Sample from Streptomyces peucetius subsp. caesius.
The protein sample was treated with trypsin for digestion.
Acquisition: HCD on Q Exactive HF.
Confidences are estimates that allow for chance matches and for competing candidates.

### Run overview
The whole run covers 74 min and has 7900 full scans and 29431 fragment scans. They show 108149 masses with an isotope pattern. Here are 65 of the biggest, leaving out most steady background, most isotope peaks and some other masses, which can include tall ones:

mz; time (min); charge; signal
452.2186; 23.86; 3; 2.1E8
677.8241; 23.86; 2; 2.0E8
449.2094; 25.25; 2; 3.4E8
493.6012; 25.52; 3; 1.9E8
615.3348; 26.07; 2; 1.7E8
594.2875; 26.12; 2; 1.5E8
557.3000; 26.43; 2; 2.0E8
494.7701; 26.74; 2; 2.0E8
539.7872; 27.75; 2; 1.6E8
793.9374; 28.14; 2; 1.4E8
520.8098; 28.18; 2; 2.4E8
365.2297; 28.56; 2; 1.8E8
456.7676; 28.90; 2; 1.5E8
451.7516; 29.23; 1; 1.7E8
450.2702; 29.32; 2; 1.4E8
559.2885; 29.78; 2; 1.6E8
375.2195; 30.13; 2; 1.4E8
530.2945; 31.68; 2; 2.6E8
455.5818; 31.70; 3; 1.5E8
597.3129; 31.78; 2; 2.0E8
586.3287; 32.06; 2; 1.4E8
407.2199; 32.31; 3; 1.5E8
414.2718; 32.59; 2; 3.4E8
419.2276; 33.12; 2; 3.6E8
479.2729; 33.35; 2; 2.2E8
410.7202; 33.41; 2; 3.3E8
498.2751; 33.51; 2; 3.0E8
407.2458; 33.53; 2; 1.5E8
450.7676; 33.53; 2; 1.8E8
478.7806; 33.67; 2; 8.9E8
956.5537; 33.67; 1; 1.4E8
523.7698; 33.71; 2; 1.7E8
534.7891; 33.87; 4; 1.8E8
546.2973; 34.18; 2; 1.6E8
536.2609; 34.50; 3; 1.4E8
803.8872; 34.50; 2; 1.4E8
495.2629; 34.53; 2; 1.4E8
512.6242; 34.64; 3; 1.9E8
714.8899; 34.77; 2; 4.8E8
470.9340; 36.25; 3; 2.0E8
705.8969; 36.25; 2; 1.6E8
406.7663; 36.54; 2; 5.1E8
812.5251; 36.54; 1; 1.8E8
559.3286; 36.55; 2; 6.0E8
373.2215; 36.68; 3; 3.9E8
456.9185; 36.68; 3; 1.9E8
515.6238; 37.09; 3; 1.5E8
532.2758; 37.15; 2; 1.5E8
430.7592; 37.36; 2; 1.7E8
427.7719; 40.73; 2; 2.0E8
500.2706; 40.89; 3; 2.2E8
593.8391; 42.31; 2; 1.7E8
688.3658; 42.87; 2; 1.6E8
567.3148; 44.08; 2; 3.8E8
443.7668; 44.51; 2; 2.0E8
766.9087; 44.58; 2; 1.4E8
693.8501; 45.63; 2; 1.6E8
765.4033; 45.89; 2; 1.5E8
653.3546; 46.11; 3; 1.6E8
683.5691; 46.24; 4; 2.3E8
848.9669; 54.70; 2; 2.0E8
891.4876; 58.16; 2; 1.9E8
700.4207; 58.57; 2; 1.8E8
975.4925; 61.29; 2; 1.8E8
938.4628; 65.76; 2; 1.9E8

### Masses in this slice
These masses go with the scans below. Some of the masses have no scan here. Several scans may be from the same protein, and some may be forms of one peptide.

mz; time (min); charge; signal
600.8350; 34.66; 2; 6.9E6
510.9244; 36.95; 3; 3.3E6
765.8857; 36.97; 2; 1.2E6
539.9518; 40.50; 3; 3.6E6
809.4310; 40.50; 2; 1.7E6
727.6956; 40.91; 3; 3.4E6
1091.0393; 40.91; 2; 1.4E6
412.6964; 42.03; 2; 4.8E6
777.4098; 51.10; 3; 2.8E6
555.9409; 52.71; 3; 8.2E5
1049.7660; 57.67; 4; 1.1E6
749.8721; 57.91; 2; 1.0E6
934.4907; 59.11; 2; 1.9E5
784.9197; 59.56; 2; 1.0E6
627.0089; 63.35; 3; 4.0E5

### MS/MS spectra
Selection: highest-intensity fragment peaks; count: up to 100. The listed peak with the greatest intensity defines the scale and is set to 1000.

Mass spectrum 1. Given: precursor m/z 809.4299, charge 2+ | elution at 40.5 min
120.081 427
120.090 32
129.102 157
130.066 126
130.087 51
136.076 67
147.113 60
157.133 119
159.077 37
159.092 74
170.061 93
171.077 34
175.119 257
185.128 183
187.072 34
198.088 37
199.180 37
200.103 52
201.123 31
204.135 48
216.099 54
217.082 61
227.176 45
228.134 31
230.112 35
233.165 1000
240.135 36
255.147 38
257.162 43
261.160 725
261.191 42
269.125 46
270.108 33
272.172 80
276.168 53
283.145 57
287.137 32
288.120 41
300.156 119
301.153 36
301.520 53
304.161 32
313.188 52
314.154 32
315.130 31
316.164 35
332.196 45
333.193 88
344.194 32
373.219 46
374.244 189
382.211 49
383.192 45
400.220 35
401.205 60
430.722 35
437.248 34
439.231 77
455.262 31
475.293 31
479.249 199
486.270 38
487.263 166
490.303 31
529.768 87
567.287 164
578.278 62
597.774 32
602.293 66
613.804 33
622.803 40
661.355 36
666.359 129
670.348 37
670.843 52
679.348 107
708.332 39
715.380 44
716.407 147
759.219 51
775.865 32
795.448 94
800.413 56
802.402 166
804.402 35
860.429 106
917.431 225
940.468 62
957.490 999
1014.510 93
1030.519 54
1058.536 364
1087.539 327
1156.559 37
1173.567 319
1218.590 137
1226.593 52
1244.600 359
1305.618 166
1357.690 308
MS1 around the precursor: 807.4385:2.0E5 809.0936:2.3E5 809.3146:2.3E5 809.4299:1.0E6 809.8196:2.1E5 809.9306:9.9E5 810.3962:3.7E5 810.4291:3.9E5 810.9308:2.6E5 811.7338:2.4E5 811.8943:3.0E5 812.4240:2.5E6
Peptide: FILADTPGHVQYTR
Confidence: highly likely
Annotated peaks:
- 175.119: y1
- 276.168: y2
- 439.231: y3
- 567.287: y4
- 666.359: y5
- 860.429: y7
- 430.722: y7++
- 957.490: y8
- 479.249: y8++
- 1058.536: y9
- 529.768: y9++
- 1173.567: y10
- 1244.600: y11
- 622.803: y11++
- 1357.690: y12
- 679.348: y12++
- 261.160: b2
- 374.244: b3
- 661.355: b6
- 940.468: y8-NH3
- 578.278: y10-H2O++
- 1226.593: y11-H2O
- 613.804: y11-H2O++
- 670.348: y12-H2O++
- 233.165: a2
- 800.413: prec-H2O++
- 157.133: int(LA-CO)
- 159.077: int(AD-CO)
- 185.128: int(LA)
- 187.072: int(AD)
- 199.180: int(IL-CO)
- 217.082: int(DT)
- 227.176: int(IL)
- 228.134: int(VQ)
- 270.108: int(ADT-H2O)
- 288.120: int(ADT)
- 300.156: int(LAD)
- 401.205: int(LADT)
- 120.081: Imm-F
- 136.076: Imm-Y

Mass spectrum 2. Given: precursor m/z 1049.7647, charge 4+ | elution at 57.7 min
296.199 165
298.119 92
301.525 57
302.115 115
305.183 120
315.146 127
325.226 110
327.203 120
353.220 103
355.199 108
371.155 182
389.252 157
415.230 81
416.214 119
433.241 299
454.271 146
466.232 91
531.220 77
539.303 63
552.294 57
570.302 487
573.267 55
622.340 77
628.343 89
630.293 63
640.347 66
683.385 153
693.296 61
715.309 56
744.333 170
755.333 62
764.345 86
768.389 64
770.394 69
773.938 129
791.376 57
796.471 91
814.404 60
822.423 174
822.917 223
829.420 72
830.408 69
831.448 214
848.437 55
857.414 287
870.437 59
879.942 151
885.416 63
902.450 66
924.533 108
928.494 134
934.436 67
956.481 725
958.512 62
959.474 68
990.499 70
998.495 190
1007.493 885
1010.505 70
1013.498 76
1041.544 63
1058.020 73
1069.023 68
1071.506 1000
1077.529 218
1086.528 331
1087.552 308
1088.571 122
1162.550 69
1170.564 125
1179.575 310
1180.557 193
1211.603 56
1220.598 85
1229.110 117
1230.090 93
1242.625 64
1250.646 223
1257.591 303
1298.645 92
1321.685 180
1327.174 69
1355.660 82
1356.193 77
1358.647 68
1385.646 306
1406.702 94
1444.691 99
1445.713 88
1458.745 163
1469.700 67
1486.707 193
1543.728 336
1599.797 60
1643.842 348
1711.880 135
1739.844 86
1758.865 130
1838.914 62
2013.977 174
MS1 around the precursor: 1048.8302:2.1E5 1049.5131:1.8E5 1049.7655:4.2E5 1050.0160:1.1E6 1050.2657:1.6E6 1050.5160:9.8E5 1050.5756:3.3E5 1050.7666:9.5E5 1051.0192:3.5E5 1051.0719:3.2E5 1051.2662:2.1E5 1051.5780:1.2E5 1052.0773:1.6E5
Peptide: no peptide assigned

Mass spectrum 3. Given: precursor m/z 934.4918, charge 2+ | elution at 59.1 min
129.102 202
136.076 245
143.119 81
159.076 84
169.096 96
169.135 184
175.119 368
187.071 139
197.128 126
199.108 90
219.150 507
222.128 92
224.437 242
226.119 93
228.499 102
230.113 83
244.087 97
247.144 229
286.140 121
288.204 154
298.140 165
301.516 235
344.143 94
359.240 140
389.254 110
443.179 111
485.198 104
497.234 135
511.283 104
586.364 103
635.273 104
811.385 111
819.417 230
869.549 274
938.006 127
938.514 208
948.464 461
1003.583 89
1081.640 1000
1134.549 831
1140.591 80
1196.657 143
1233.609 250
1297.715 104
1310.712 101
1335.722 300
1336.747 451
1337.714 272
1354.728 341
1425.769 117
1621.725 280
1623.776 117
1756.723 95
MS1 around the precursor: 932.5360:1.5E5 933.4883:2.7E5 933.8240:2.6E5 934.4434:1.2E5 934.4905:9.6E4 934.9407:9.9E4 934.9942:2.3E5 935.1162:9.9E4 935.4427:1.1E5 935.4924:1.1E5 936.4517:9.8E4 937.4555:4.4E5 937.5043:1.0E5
Peptide: not identified
Seems to contain ions of: DGLGTAGTDPDGILQVAIR, 2+, precursor 934.99. Ions: y1 175.119, b3 286.140, y2 288.204, y3 359.240, y5 586.364, y10 1081.640, y11 1196.657, y12 1297.715, y13 1354.728, y14 1425.769

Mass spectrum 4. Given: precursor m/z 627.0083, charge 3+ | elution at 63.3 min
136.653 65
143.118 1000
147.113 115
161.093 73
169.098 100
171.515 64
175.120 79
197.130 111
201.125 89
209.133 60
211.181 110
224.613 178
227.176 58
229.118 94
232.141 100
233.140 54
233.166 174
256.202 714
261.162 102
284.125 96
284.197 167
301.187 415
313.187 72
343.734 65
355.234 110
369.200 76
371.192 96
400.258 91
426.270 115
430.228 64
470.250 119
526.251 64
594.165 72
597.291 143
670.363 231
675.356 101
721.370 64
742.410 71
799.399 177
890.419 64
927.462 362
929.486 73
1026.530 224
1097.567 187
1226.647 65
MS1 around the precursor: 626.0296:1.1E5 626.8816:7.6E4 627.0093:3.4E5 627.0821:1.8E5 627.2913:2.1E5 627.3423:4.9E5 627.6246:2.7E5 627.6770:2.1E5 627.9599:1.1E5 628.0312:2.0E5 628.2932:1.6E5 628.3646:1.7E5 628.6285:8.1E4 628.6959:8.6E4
Peptide: [+57.0215]-LLAAVEQAVQETVTHGR
Confidence: more likely than not
Annotated peaks:
- 175.120: y1
- 232.141: y2
- 369.200: y3
- 470.250: y4
- 670.363: y6
- 799.399: y7
- 927.462: y8
- 1026.530: y9
- 1097.567: y10
- 284.197: b2
- 355.234: b3
- 426.270: b4
- 143.118: a1
- 256.202: a2
- 201.125: int(TV)
- 229.118: int(VE)
- 371.192: int(AAVE)

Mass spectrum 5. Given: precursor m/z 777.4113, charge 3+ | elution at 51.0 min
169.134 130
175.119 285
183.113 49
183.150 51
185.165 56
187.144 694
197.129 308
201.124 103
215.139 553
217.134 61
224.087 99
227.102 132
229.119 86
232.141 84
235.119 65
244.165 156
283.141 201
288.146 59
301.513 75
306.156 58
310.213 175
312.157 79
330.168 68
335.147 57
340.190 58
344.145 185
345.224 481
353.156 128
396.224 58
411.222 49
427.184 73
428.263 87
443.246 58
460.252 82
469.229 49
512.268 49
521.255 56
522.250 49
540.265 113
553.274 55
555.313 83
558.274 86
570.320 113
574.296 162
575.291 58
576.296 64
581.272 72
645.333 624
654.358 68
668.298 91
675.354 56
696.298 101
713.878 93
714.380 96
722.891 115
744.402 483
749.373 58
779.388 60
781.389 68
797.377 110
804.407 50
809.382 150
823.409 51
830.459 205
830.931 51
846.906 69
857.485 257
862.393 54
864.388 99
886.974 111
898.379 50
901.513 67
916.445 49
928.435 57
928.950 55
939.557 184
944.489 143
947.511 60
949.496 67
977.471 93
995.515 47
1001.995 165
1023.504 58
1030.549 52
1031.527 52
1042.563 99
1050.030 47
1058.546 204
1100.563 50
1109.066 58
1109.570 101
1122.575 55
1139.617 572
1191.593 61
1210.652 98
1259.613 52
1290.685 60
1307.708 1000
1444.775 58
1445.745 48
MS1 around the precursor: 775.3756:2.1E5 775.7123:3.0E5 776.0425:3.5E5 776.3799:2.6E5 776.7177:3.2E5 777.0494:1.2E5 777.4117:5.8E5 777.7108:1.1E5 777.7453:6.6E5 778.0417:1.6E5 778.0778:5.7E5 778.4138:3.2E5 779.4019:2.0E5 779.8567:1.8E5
Peptide: LTLDDLSQHPAPGQLVANDIGR
Confidence: almost certain
Annotated peaks:
- 175.119: y1
- 232.141: y2
- 345.224: y3
- 460.252: y4
- 574.296: y5
- 645.333: y6
- 744.402: y7
- 857.485: y8
- 1042.563: y10
- 1139.617: y11
- 570.320: y11++
- 1210.652: y12
- 1307.708: y13
- 654.358: y13++
- 1444.775: y14
- 722.891: y14++
- 886.974: y17++
- 944.489: y18++
- 1001.995: y19++
- 1058.546: y20++
- 1109.066: y21++
- 215.139: b2
- 443.246: b4
- 558.274: b5
- 1023.504: b9
- 1191.593: b11
- 1290.685: y13-NH3
- 713.878: y14-H2O++
- 714.380: y14-NH3++
- 1100.563: y21-NH3++
- 197.129: b2-H2O
- 310.213: b3-H2O
- 540.265: b5-H2O
- 187.144: a2
- 995.515: a9
- 183.113: int(LS-H2O)
- 201.124: int(LS)
- 229.119: int(LD)
- 235.119: int(HP)
- 283.141: int(PGQ)
- 306.156: int(HPA)
- 312.157: int(TLD-H2O)
- 330.168: int(TLD)
- 335.147: int(SQH-H2O)
- 344.145: int(LDD)
- 353.156: int(SQH)
- 396.224: int(PGQL)
- 1109.570: y21++ 13C

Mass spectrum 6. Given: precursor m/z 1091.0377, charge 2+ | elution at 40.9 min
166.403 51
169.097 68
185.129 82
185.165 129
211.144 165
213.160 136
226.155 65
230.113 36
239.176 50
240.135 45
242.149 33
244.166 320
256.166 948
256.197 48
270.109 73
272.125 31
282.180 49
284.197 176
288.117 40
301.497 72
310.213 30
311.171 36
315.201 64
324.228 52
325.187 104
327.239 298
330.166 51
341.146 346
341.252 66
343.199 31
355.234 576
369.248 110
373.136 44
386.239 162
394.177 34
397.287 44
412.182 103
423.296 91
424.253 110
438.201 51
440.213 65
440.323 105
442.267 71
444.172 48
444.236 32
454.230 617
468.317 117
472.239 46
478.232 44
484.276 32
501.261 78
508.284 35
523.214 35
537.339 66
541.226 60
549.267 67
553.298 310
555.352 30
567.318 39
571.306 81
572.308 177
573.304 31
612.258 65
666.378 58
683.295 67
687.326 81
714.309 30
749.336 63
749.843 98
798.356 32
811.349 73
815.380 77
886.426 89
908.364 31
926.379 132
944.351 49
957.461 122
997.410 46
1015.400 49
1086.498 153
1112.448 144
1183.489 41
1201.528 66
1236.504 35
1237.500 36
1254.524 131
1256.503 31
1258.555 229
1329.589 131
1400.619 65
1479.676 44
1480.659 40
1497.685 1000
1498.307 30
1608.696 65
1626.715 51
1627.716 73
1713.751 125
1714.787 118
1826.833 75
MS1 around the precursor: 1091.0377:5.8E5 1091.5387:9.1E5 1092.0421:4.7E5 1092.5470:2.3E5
Peptide: AALVLSEPAAGDEAAQDADAAPK
Confidence: almost certain
Annotated peaks:
- 244.166: y2
- 315.201: y3
- 386.239: y4
- 501.261: y5
- 572.308: y6
- 687.326: y7
- 815.380: y8
- 886.426: y9
- 957.461: y10
- 1086.498: y11
- 1201.528: y12
- 1258.555: y13
- 1329.589: y14
- 1400.619: y15
- 1497.685: y16
- 749.336: y16++
- 1626.715: y17
- 1713.751: y18
- 1826.833: y19
- 256.166: b3
- 355.234: b4
- 468.317: b5
- 555.352: b6
- 226.155: y2-H2O
- 798.356: y8-NH3
- 1479.676: y16-H2O
- 1480.659: y16-NH3
- 1608.696: y17-H2O
- 537.339: b6-H2O
- 666.378: b7-H2O
- 327.239: a4
- 440.323: a5
- 169.097: int(PA)
- 185.129: int(AL)
- 185.165: int(LV-CO)
- 213.160: int(LV)
- 240.135: int(PAA)
- 272.125: int(EAA)
- 284.197: int(ALV)
- 330.166: int(LSE)
- 373.136: int(AGDE)
- 412.182: int(PAAGD)
- 541.226: int(PAAGDE)
- 749.843: y16++ 13C
- 1627.716: y17 13C

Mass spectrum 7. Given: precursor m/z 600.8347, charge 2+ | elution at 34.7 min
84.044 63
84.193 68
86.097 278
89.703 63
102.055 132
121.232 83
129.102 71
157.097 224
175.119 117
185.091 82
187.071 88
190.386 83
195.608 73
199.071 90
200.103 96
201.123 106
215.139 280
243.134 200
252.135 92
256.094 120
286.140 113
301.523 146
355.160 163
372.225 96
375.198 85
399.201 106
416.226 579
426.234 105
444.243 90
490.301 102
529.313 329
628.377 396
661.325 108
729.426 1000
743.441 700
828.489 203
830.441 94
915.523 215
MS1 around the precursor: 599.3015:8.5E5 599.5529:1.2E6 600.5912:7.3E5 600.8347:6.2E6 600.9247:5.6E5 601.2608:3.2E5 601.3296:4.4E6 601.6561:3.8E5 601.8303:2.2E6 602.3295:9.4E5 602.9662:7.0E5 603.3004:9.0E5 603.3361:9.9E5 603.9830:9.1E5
Peptide: VGESVTVLPSGR
Confidence: almost certain
Annotated peaks:
- 175.119: y1
- 416.226: y4
- 529.313: y5
- 628.377: y6
- 729.426: y7
- 828.489: y8
- 915.523: y9
- 157.097: b2
- 286.140: b3
- 399.201: y4-NH3
- 355.160: b4-H2O
- 129.102: a2
- 185.091: int(PS)
- 187.071: int(GE)
- 201.123: int(VT)
- 84.044: Imm-E-H2O
- 86.097: Imm-L/I
- 102.055: Imm-E

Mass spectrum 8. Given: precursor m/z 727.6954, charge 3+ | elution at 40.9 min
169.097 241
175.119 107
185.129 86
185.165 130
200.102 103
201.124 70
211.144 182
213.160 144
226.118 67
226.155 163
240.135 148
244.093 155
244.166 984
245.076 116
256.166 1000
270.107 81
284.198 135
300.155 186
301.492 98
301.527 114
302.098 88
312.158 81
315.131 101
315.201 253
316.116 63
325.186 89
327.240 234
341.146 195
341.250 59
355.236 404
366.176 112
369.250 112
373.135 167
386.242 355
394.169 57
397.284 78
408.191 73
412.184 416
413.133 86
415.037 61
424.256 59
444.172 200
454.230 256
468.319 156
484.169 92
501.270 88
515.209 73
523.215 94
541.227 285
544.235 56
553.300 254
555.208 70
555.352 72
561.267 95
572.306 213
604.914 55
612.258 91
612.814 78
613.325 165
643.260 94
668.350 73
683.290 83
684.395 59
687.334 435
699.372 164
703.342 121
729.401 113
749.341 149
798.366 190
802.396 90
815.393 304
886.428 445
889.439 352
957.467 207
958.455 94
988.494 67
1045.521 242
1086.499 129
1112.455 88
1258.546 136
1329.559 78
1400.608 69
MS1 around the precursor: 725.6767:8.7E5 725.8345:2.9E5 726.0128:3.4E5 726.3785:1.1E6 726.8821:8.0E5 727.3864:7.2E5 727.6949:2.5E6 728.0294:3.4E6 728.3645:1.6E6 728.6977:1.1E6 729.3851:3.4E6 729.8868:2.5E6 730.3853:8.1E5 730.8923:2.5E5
Same neutral mass as scan 6, in a different charge state and at about the same time. The peaks in common include scan 6's y6, y7, y8, y9, y10, y11, y13 and y16++.
Peptide: AALVLSEPAAGDEAAQDADAAPK
Confidence: almost certain
Annotated peaks:
- 244.166: y2
- 315.201: y3
- 386.242: y4
- 501.270: y5
- 572.306: y6
- 687.334: y7
- 815.393: y8
- 886.428: y9
- 957.467: y10
- 1086.499: y11
- 1258.546: y13
- 749.341: y16++
- 256.166: b3
- 355.236: b4
- 468.319: b5
- 555.352: b6
- 684.395: b7
- 226.155: y2-H2O
- 798.366: y8-NH3
- 327.240: a4
- 169.097: int(PA)
- 185.129: int(AL)
- 185.165: int(LV-CO)
- 200.102: int(AQ)
- 201.124: int(LS)
- 213.160: int(LV)
- 240.135: int(PAA)
- 244.093: int(QD)
- 245.076: int(DE)
- 284.198: int(ALV)
- 302.098: int(GDE)
- 315.131: int(AQD)
- 316.116: int(DEA)
- 373.135: int(AGDE)
- 397.284: int(ALVL)
- 412.184: int(PAAGD)
- 541.227: int(PAAGDE)

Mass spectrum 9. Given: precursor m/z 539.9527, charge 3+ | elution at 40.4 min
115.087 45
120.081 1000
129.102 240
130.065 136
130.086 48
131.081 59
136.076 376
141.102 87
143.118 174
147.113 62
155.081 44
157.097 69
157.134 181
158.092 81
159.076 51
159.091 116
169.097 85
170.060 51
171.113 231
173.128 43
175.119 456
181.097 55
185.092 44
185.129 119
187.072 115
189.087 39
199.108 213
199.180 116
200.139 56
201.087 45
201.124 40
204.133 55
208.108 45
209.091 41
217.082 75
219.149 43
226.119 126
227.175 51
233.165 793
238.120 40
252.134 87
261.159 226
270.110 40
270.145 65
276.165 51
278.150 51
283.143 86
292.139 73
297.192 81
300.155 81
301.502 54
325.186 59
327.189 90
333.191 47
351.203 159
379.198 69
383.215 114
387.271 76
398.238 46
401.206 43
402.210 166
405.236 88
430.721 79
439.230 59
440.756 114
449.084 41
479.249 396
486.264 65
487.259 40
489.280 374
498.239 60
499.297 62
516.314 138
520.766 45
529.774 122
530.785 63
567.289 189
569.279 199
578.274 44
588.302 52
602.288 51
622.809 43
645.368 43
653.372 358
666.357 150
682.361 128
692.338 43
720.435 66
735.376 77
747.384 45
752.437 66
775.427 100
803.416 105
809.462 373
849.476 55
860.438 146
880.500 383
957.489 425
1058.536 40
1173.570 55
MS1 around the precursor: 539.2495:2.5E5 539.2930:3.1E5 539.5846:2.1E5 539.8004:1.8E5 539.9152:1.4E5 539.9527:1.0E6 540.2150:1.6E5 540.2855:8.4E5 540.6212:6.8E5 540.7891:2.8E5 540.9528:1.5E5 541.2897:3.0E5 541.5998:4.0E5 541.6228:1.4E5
Same neutral mass as scan 1, in a different charge state and at about the same time. The peaks in common include scan 1's y7, y7++, y8, y8++, y9, y9++, y10 and y11++.
Peptide: FILADTPGHVQYTR
Confidence: almost certain
Annotated peaks:
- 175.119: y1
- 276.165: y2
- 439.230: y3
- 567.289: y4
- 666.357: y5
- 803.416: y6
- 402.210: y6++
- 860.438: y7
- 430.721: y7++
- 957.489: y8
- 479.249: y8++
- 1058.536: y9
- 529.774: y9++
- 1173.570: y10
- 622.809: y11++
- 261.159: b2
- 158.092: y1-NH3
- 520.766: y9-H2O++
- 233.165: a2
- 155.081: int(PG)
- 157.134: int(LA-CO)
- 159.076: int(AD-CO)
- 171.113: int(TP-CO)
- 181.097: int(TP-H2O)
- 185.129: int(LA)
- 187.072: int(AD)
- 189.087: int(DT-CO)
- 199.108: int(TP)
- 199.180: int(IL-CO)
- 217.082: int(DT)
- 227.175: int(IL)
- 292.139: int(PGH)
- 300.155: int(LAD)
- 401.206: int(LADT)
- 120.081: Imm-F
- 136.076: Imm-Y

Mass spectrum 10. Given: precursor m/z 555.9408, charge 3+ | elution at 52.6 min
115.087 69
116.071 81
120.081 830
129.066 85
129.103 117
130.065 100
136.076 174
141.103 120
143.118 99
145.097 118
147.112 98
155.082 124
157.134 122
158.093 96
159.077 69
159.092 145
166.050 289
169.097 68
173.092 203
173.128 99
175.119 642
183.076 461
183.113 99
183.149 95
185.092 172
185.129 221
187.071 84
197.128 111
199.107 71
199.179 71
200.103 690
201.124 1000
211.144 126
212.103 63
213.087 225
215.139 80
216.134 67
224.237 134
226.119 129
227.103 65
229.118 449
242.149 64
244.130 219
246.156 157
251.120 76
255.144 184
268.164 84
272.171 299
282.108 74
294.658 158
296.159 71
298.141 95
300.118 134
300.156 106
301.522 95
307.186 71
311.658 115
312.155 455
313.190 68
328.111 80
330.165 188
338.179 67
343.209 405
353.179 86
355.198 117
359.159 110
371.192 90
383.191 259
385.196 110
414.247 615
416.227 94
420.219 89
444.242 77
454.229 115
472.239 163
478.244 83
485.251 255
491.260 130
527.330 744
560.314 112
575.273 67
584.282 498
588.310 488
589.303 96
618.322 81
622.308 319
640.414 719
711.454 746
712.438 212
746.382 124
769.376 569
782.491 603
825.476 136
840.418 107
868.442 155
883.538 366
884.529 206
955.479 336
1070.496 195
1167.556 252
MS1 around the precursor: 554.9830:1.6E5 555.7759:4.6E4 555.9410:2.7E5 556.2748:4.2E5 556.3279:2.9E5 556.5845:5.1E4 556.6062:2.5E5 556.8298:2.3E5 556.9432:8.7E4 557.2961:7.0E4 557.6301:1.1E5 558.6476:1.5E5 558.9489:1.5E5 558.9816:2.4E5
Peptide: AQLADPDSVFHFYR
Confidence: almost certain
Annotated peaks:
- 175.119: y1
- 338.179: y2
- 485.251: y3
- 622.308: y4
- 311.658: y4++
- 769.376: y5
- 385.196: y5++
- 868.442: y6
- 955.479: y7
- 478.244: y7++
- 1070.496: y8
- 1167.556: y9
- 584.282: y9++
- 200.103: b2
- 313.190: b3
- 158.093: y1-NH3
- 575.273: y9-H2O++
- 183.076: b2-NH3
- 296.159: b3-NH3
- 282.108: int(PDS-H2O)
- 300.118: int(PDS)
- 300.156: int(LAD)
- 328.111: int(DPD)
- 120.081: Imm-F
- 136.076: Imm-Y
Apparently also in the isolation window: DLTAALLAAPR, 2+, precursor 556.33. Ions: b2 229.118, y2 272.171, b3 330.165, y3 343.209, y4 414.247, b5 472.239, y5 527.330, y6 640.414, y7 711.454, y8 782.491, y9 883.538

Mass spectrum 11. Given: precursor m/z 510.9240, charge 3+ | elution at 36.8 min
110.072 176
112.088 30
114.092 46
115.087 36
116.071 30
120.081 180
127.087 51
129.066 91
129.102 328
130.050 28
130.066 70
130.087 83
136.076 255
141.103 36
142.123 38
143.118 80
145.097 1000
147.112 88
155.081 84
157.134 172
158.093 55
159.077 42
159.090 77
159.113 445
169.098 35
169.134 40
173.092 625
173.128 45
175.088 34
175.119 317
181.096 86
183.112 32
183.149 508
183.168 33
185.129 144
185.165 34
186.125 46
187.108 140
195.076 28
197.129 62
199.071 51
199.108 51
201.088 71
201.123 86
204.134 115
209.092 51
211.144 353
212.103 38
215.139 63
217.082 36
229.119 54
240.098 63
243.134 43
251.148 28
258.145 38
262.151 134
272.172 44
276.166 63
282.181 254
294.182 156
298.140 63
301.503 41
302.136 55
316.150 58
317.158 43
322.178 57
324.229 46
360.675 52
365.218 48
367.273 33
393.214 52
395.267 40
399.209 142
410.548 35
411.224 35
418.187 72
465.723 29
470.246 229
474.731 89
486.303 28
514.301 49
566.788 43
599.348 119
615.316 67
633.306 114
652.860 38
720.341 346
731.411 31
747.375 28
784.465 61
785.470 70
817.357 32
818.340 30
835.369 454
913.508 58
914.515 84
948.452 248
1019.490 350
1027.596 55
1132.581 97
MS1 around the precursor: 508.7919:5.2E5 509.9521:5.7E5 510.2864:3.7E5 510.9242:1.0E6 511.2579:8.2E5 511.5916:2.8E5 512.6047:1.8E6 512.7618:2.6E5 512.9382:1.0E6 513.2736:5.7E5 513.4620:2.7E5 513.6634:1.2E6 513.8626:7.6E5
Peptide: TAEPLALDSYAHSR
Confidence: almost certain
Annotated peaks:
- 175.119: y1
- 262.151: y2
- 399.209: y3
- 470.246: y4
- 633.306: y5
- 317.158: y5++
- 720.341: y6
- 360.675: y6++
- 835.369: y7
- 418.187: y7++
- 948.452: y8
- 474.731: y8++
- 1019.490: y9
- 1132.581: y10
- 566.788: y10++
- 615.316: y11++
- 410.548: y11+++
- 173.092: b2
- 302.136: b3
- 158.093: y1-NH3
- 817.357: y7-H2O
- 818.340: y7-NH3
- 465.723: y8-H2O++
- 155.081: b2-H2O
- 145.097: a2
- 157.134: int(LA-CO)
- 183.149: int(PL-CO)
- 185.129: int(LA)
- 201.088: int(AE)
- 201.123: int(LD-CO)
- 211.144: int(PL)
- 229.119: int(LD)
- 282.181: int(PLA)
- 298.140: int(AEP)
- 395.267: int(PLAL)
- 411.224: int(AEPL)
- 110.072: Imm-H
- 112.088: Imm-R-NH3
- 136.076: Imm-Y
Apparently also in the isolation window: SVESVIEGKPEVVR, 3+, precursor 509.95. Ions: b2 187.108, b3 316.150, y5 599.348, y7 784.465, y8 913.508

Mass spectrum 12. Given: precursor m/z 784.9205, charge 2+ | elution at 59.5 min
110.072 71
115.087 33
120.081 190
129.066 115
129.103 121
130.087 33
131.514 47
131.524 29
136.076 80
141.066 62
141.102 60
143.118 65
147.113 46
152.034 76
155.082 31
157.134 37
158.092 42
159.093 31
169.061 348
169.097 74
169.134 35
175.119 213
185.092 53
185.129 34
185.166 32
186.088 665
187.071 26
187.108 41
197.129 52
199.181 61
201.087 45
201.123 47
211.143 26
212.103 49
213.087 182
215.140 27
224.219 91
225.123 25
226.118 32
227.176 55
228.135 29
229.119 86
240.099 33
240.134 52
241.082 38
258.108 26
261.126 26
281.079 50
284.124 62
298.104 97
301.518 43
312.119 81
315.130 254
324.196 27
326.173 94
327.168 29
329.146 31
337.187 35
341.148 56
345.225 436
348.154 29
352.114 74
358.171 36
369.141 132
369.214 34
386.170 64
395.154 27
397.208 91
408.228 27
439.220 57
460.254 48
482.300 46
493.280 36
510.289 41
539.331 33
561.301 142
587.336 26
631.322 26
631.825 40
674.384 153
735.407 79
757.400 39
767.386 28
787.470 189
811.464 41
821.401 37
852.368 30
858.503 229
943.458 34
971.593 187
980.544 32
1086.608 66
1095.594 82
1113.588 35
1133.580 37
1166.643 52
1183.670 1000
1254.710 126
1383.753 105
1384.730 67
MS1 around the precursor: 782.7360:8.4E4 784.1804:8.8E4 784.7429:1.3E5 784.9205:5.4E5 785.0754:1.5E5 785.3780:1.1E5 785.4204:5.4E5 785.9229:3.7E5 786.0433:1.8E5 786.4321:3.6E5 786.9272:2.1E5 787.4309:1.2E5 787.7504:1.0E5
Peptide: GQEAPDLALLTDGLR
Confidence: almost certain
Annotated peaks:
- 175.119: y1
- 345.225: y3
- 460.254: y4
- 561.301: y5
- 674.384: y6
- 787.470: y7
- 858.503: y8
- 971.593: y9
- 1086.608: y10
- 1183.670: y11
- 1254.710: y12
- 1383.753: y13
- 186.088: b2
- 315.130: b3
- 386.170: b4
- 1166.643: y11-NH3
- 169.061: b2-NH3
- 298.104: b3-NH3
- 369.141: b4-NH3
- 158.092: a2
- 358.171: a4
- 141.102: int(AP-CO)
- 157.134: int(LA-CO)
- 169.097: int(AP)
- 185.092: int(PD-CO)
- 185.129: int(LA)
- 197.129: int(LT-H2O)
- 199.181: int(LL-CO)
- 201.087: int(EA)
- 201.123: int(DL-CO)
- 213.087: int(PD)
- 215.140: int(LT)
- 227.176: int(LL)
- 229.119: int(DL)
- 240.099: int(QE-H2O)
- 258.108: int(QE)
- 284.124: int(APD)
- 326.173: int(PDL)
- 329.146: int(QEA)
- 397.208: int(APDL)

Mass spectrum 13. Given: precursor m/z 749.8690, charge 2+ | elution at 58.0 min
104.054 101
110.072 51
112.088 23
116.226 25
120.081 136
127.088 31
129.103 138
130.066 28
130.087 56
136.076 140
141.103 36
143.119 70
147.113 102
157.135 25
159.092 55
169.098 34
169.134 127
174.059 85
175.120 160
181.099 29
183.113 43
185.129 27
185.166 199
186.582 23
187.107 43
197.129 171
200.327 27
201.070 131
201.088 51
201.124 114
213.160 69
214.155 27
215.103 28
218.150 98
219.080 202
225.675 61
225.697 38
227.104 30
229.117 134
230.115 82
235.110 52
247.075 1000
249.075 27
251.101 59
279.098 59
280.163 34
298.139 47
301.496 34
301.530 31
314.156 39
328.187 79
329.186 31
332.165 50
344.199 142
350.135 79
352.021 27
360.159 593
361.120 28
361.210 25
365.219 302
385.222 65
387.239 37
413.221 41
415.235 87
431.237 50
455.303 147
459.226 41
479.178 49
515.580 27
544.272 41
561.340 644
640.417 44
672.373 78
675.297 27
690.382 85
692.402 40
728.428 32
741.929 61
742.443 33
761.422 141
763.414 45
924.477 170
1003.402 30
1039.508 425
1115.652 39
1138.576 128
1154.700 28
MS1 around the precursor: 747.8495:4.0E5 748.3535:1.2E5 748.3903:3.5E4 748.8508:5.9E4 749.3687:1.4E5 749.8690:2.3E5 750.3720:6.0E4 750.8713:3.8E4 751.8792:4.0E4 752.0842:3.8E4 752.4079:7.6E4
Peptide: MDLVDYAEPVFAK via the M+1 peak
Confidence: almost certain
Annotated peaks:
- 147.113: y1
- 218.150: y2
- 365.219: y3
- 561.340: y5
- 690.382: y6
- 761.422: y7
- 924.477: y8
- 1039.508: y9
- 1138.576: y10
- 247.075: b2
- 360.159: b3
- 459.226: b4
- 129.103: y1-H2O
- 130.087: y1-NH3
- 201.124: y2-NH3
- 672.373: y6-H2O
- 219.080: a2
- 332.165: a3
- 169.134: int(PV-CO)
- 185.166: int(LV-CO)
- 187.107: int(VD-CO)
- 197.129: int(PV)
- 201.088: int(AE)
- 213.160: int(LV)
- 215.103: int(VD)
- 227.104: int(EP)
- 229.117: int(DL)
- 235.110: int(YA)
- 251.101: int(DY-CO)
- 279.098: int(DY)
- 298.139: int(AEP)
- 328.187: int(DLV)
- 344.199: int(PVF)
- 350.135: int(DYA)
- 415.235: int(PVFA)
- 479.178: int(DYAE)
- 104.054: Imm-M
- 120.081: Imm-F
- 136.076: Imm-Y

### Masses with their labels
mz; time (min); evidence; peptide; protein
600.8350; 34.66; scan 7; VGESVTVLPSGR; sulfate adenylyltransferase (A0ABY6IEA2)
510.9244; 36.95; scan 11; TAEPLALDSYAHSR; sulfate adenylyltransferase (A0ABY6IEA2)
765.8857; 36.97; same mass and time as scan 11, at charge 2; TAEPLALDSYAHSR; sulfate adenylyltransferase (A0ABY6IEA2)
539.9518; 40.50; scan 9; FILADTPGHVQYTR; sulfate adenylyltransferase (A0ABY6IEA2)
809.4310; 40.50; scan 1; FILADTPGHVQYTR; sulfate adenylyltransferase (A0ABY6IEA2)
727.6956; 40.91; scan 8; AALVLSEPAAGDEAAQDADAAPK; -
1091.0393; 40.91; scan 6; AALVLSEPAAGDEAAQDADAAPK; -
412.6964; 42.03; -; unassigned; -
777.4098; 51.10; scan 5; LTLDDLSQHPAPGQLVANDIGR; sulfate adenylyltransferase (A0ABY6IEA2)
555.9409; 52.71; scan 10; AQLADPDSVFHFYR; -
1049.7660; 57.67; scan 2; unassigned; -
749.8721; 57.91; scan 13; MDLVDYAEPVFAK via the M+1 peak; sulfate adenylyltransferase (A0ABY6IEA2)
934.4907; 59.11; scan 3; unassigned; -
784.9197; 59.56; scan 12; GQEAPDLALLTDGLR; sulfate adenylyltransferase (A0ABY6IEA2)
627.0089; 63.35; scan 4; [+57.0215]-LLAAVEQAVQETVTHGR (uncertain); -

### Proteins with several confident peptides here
- Scans 1, 5, 7, 9, 11, 12 and 13: 6 peptides of sulfate adenylyltransferase (OGH68_29610, A0ABY6IEA2). These scans cover residues 60-74, 97-110, 158-170, 265-276, 366-387 and 392-405 of its 449 residues.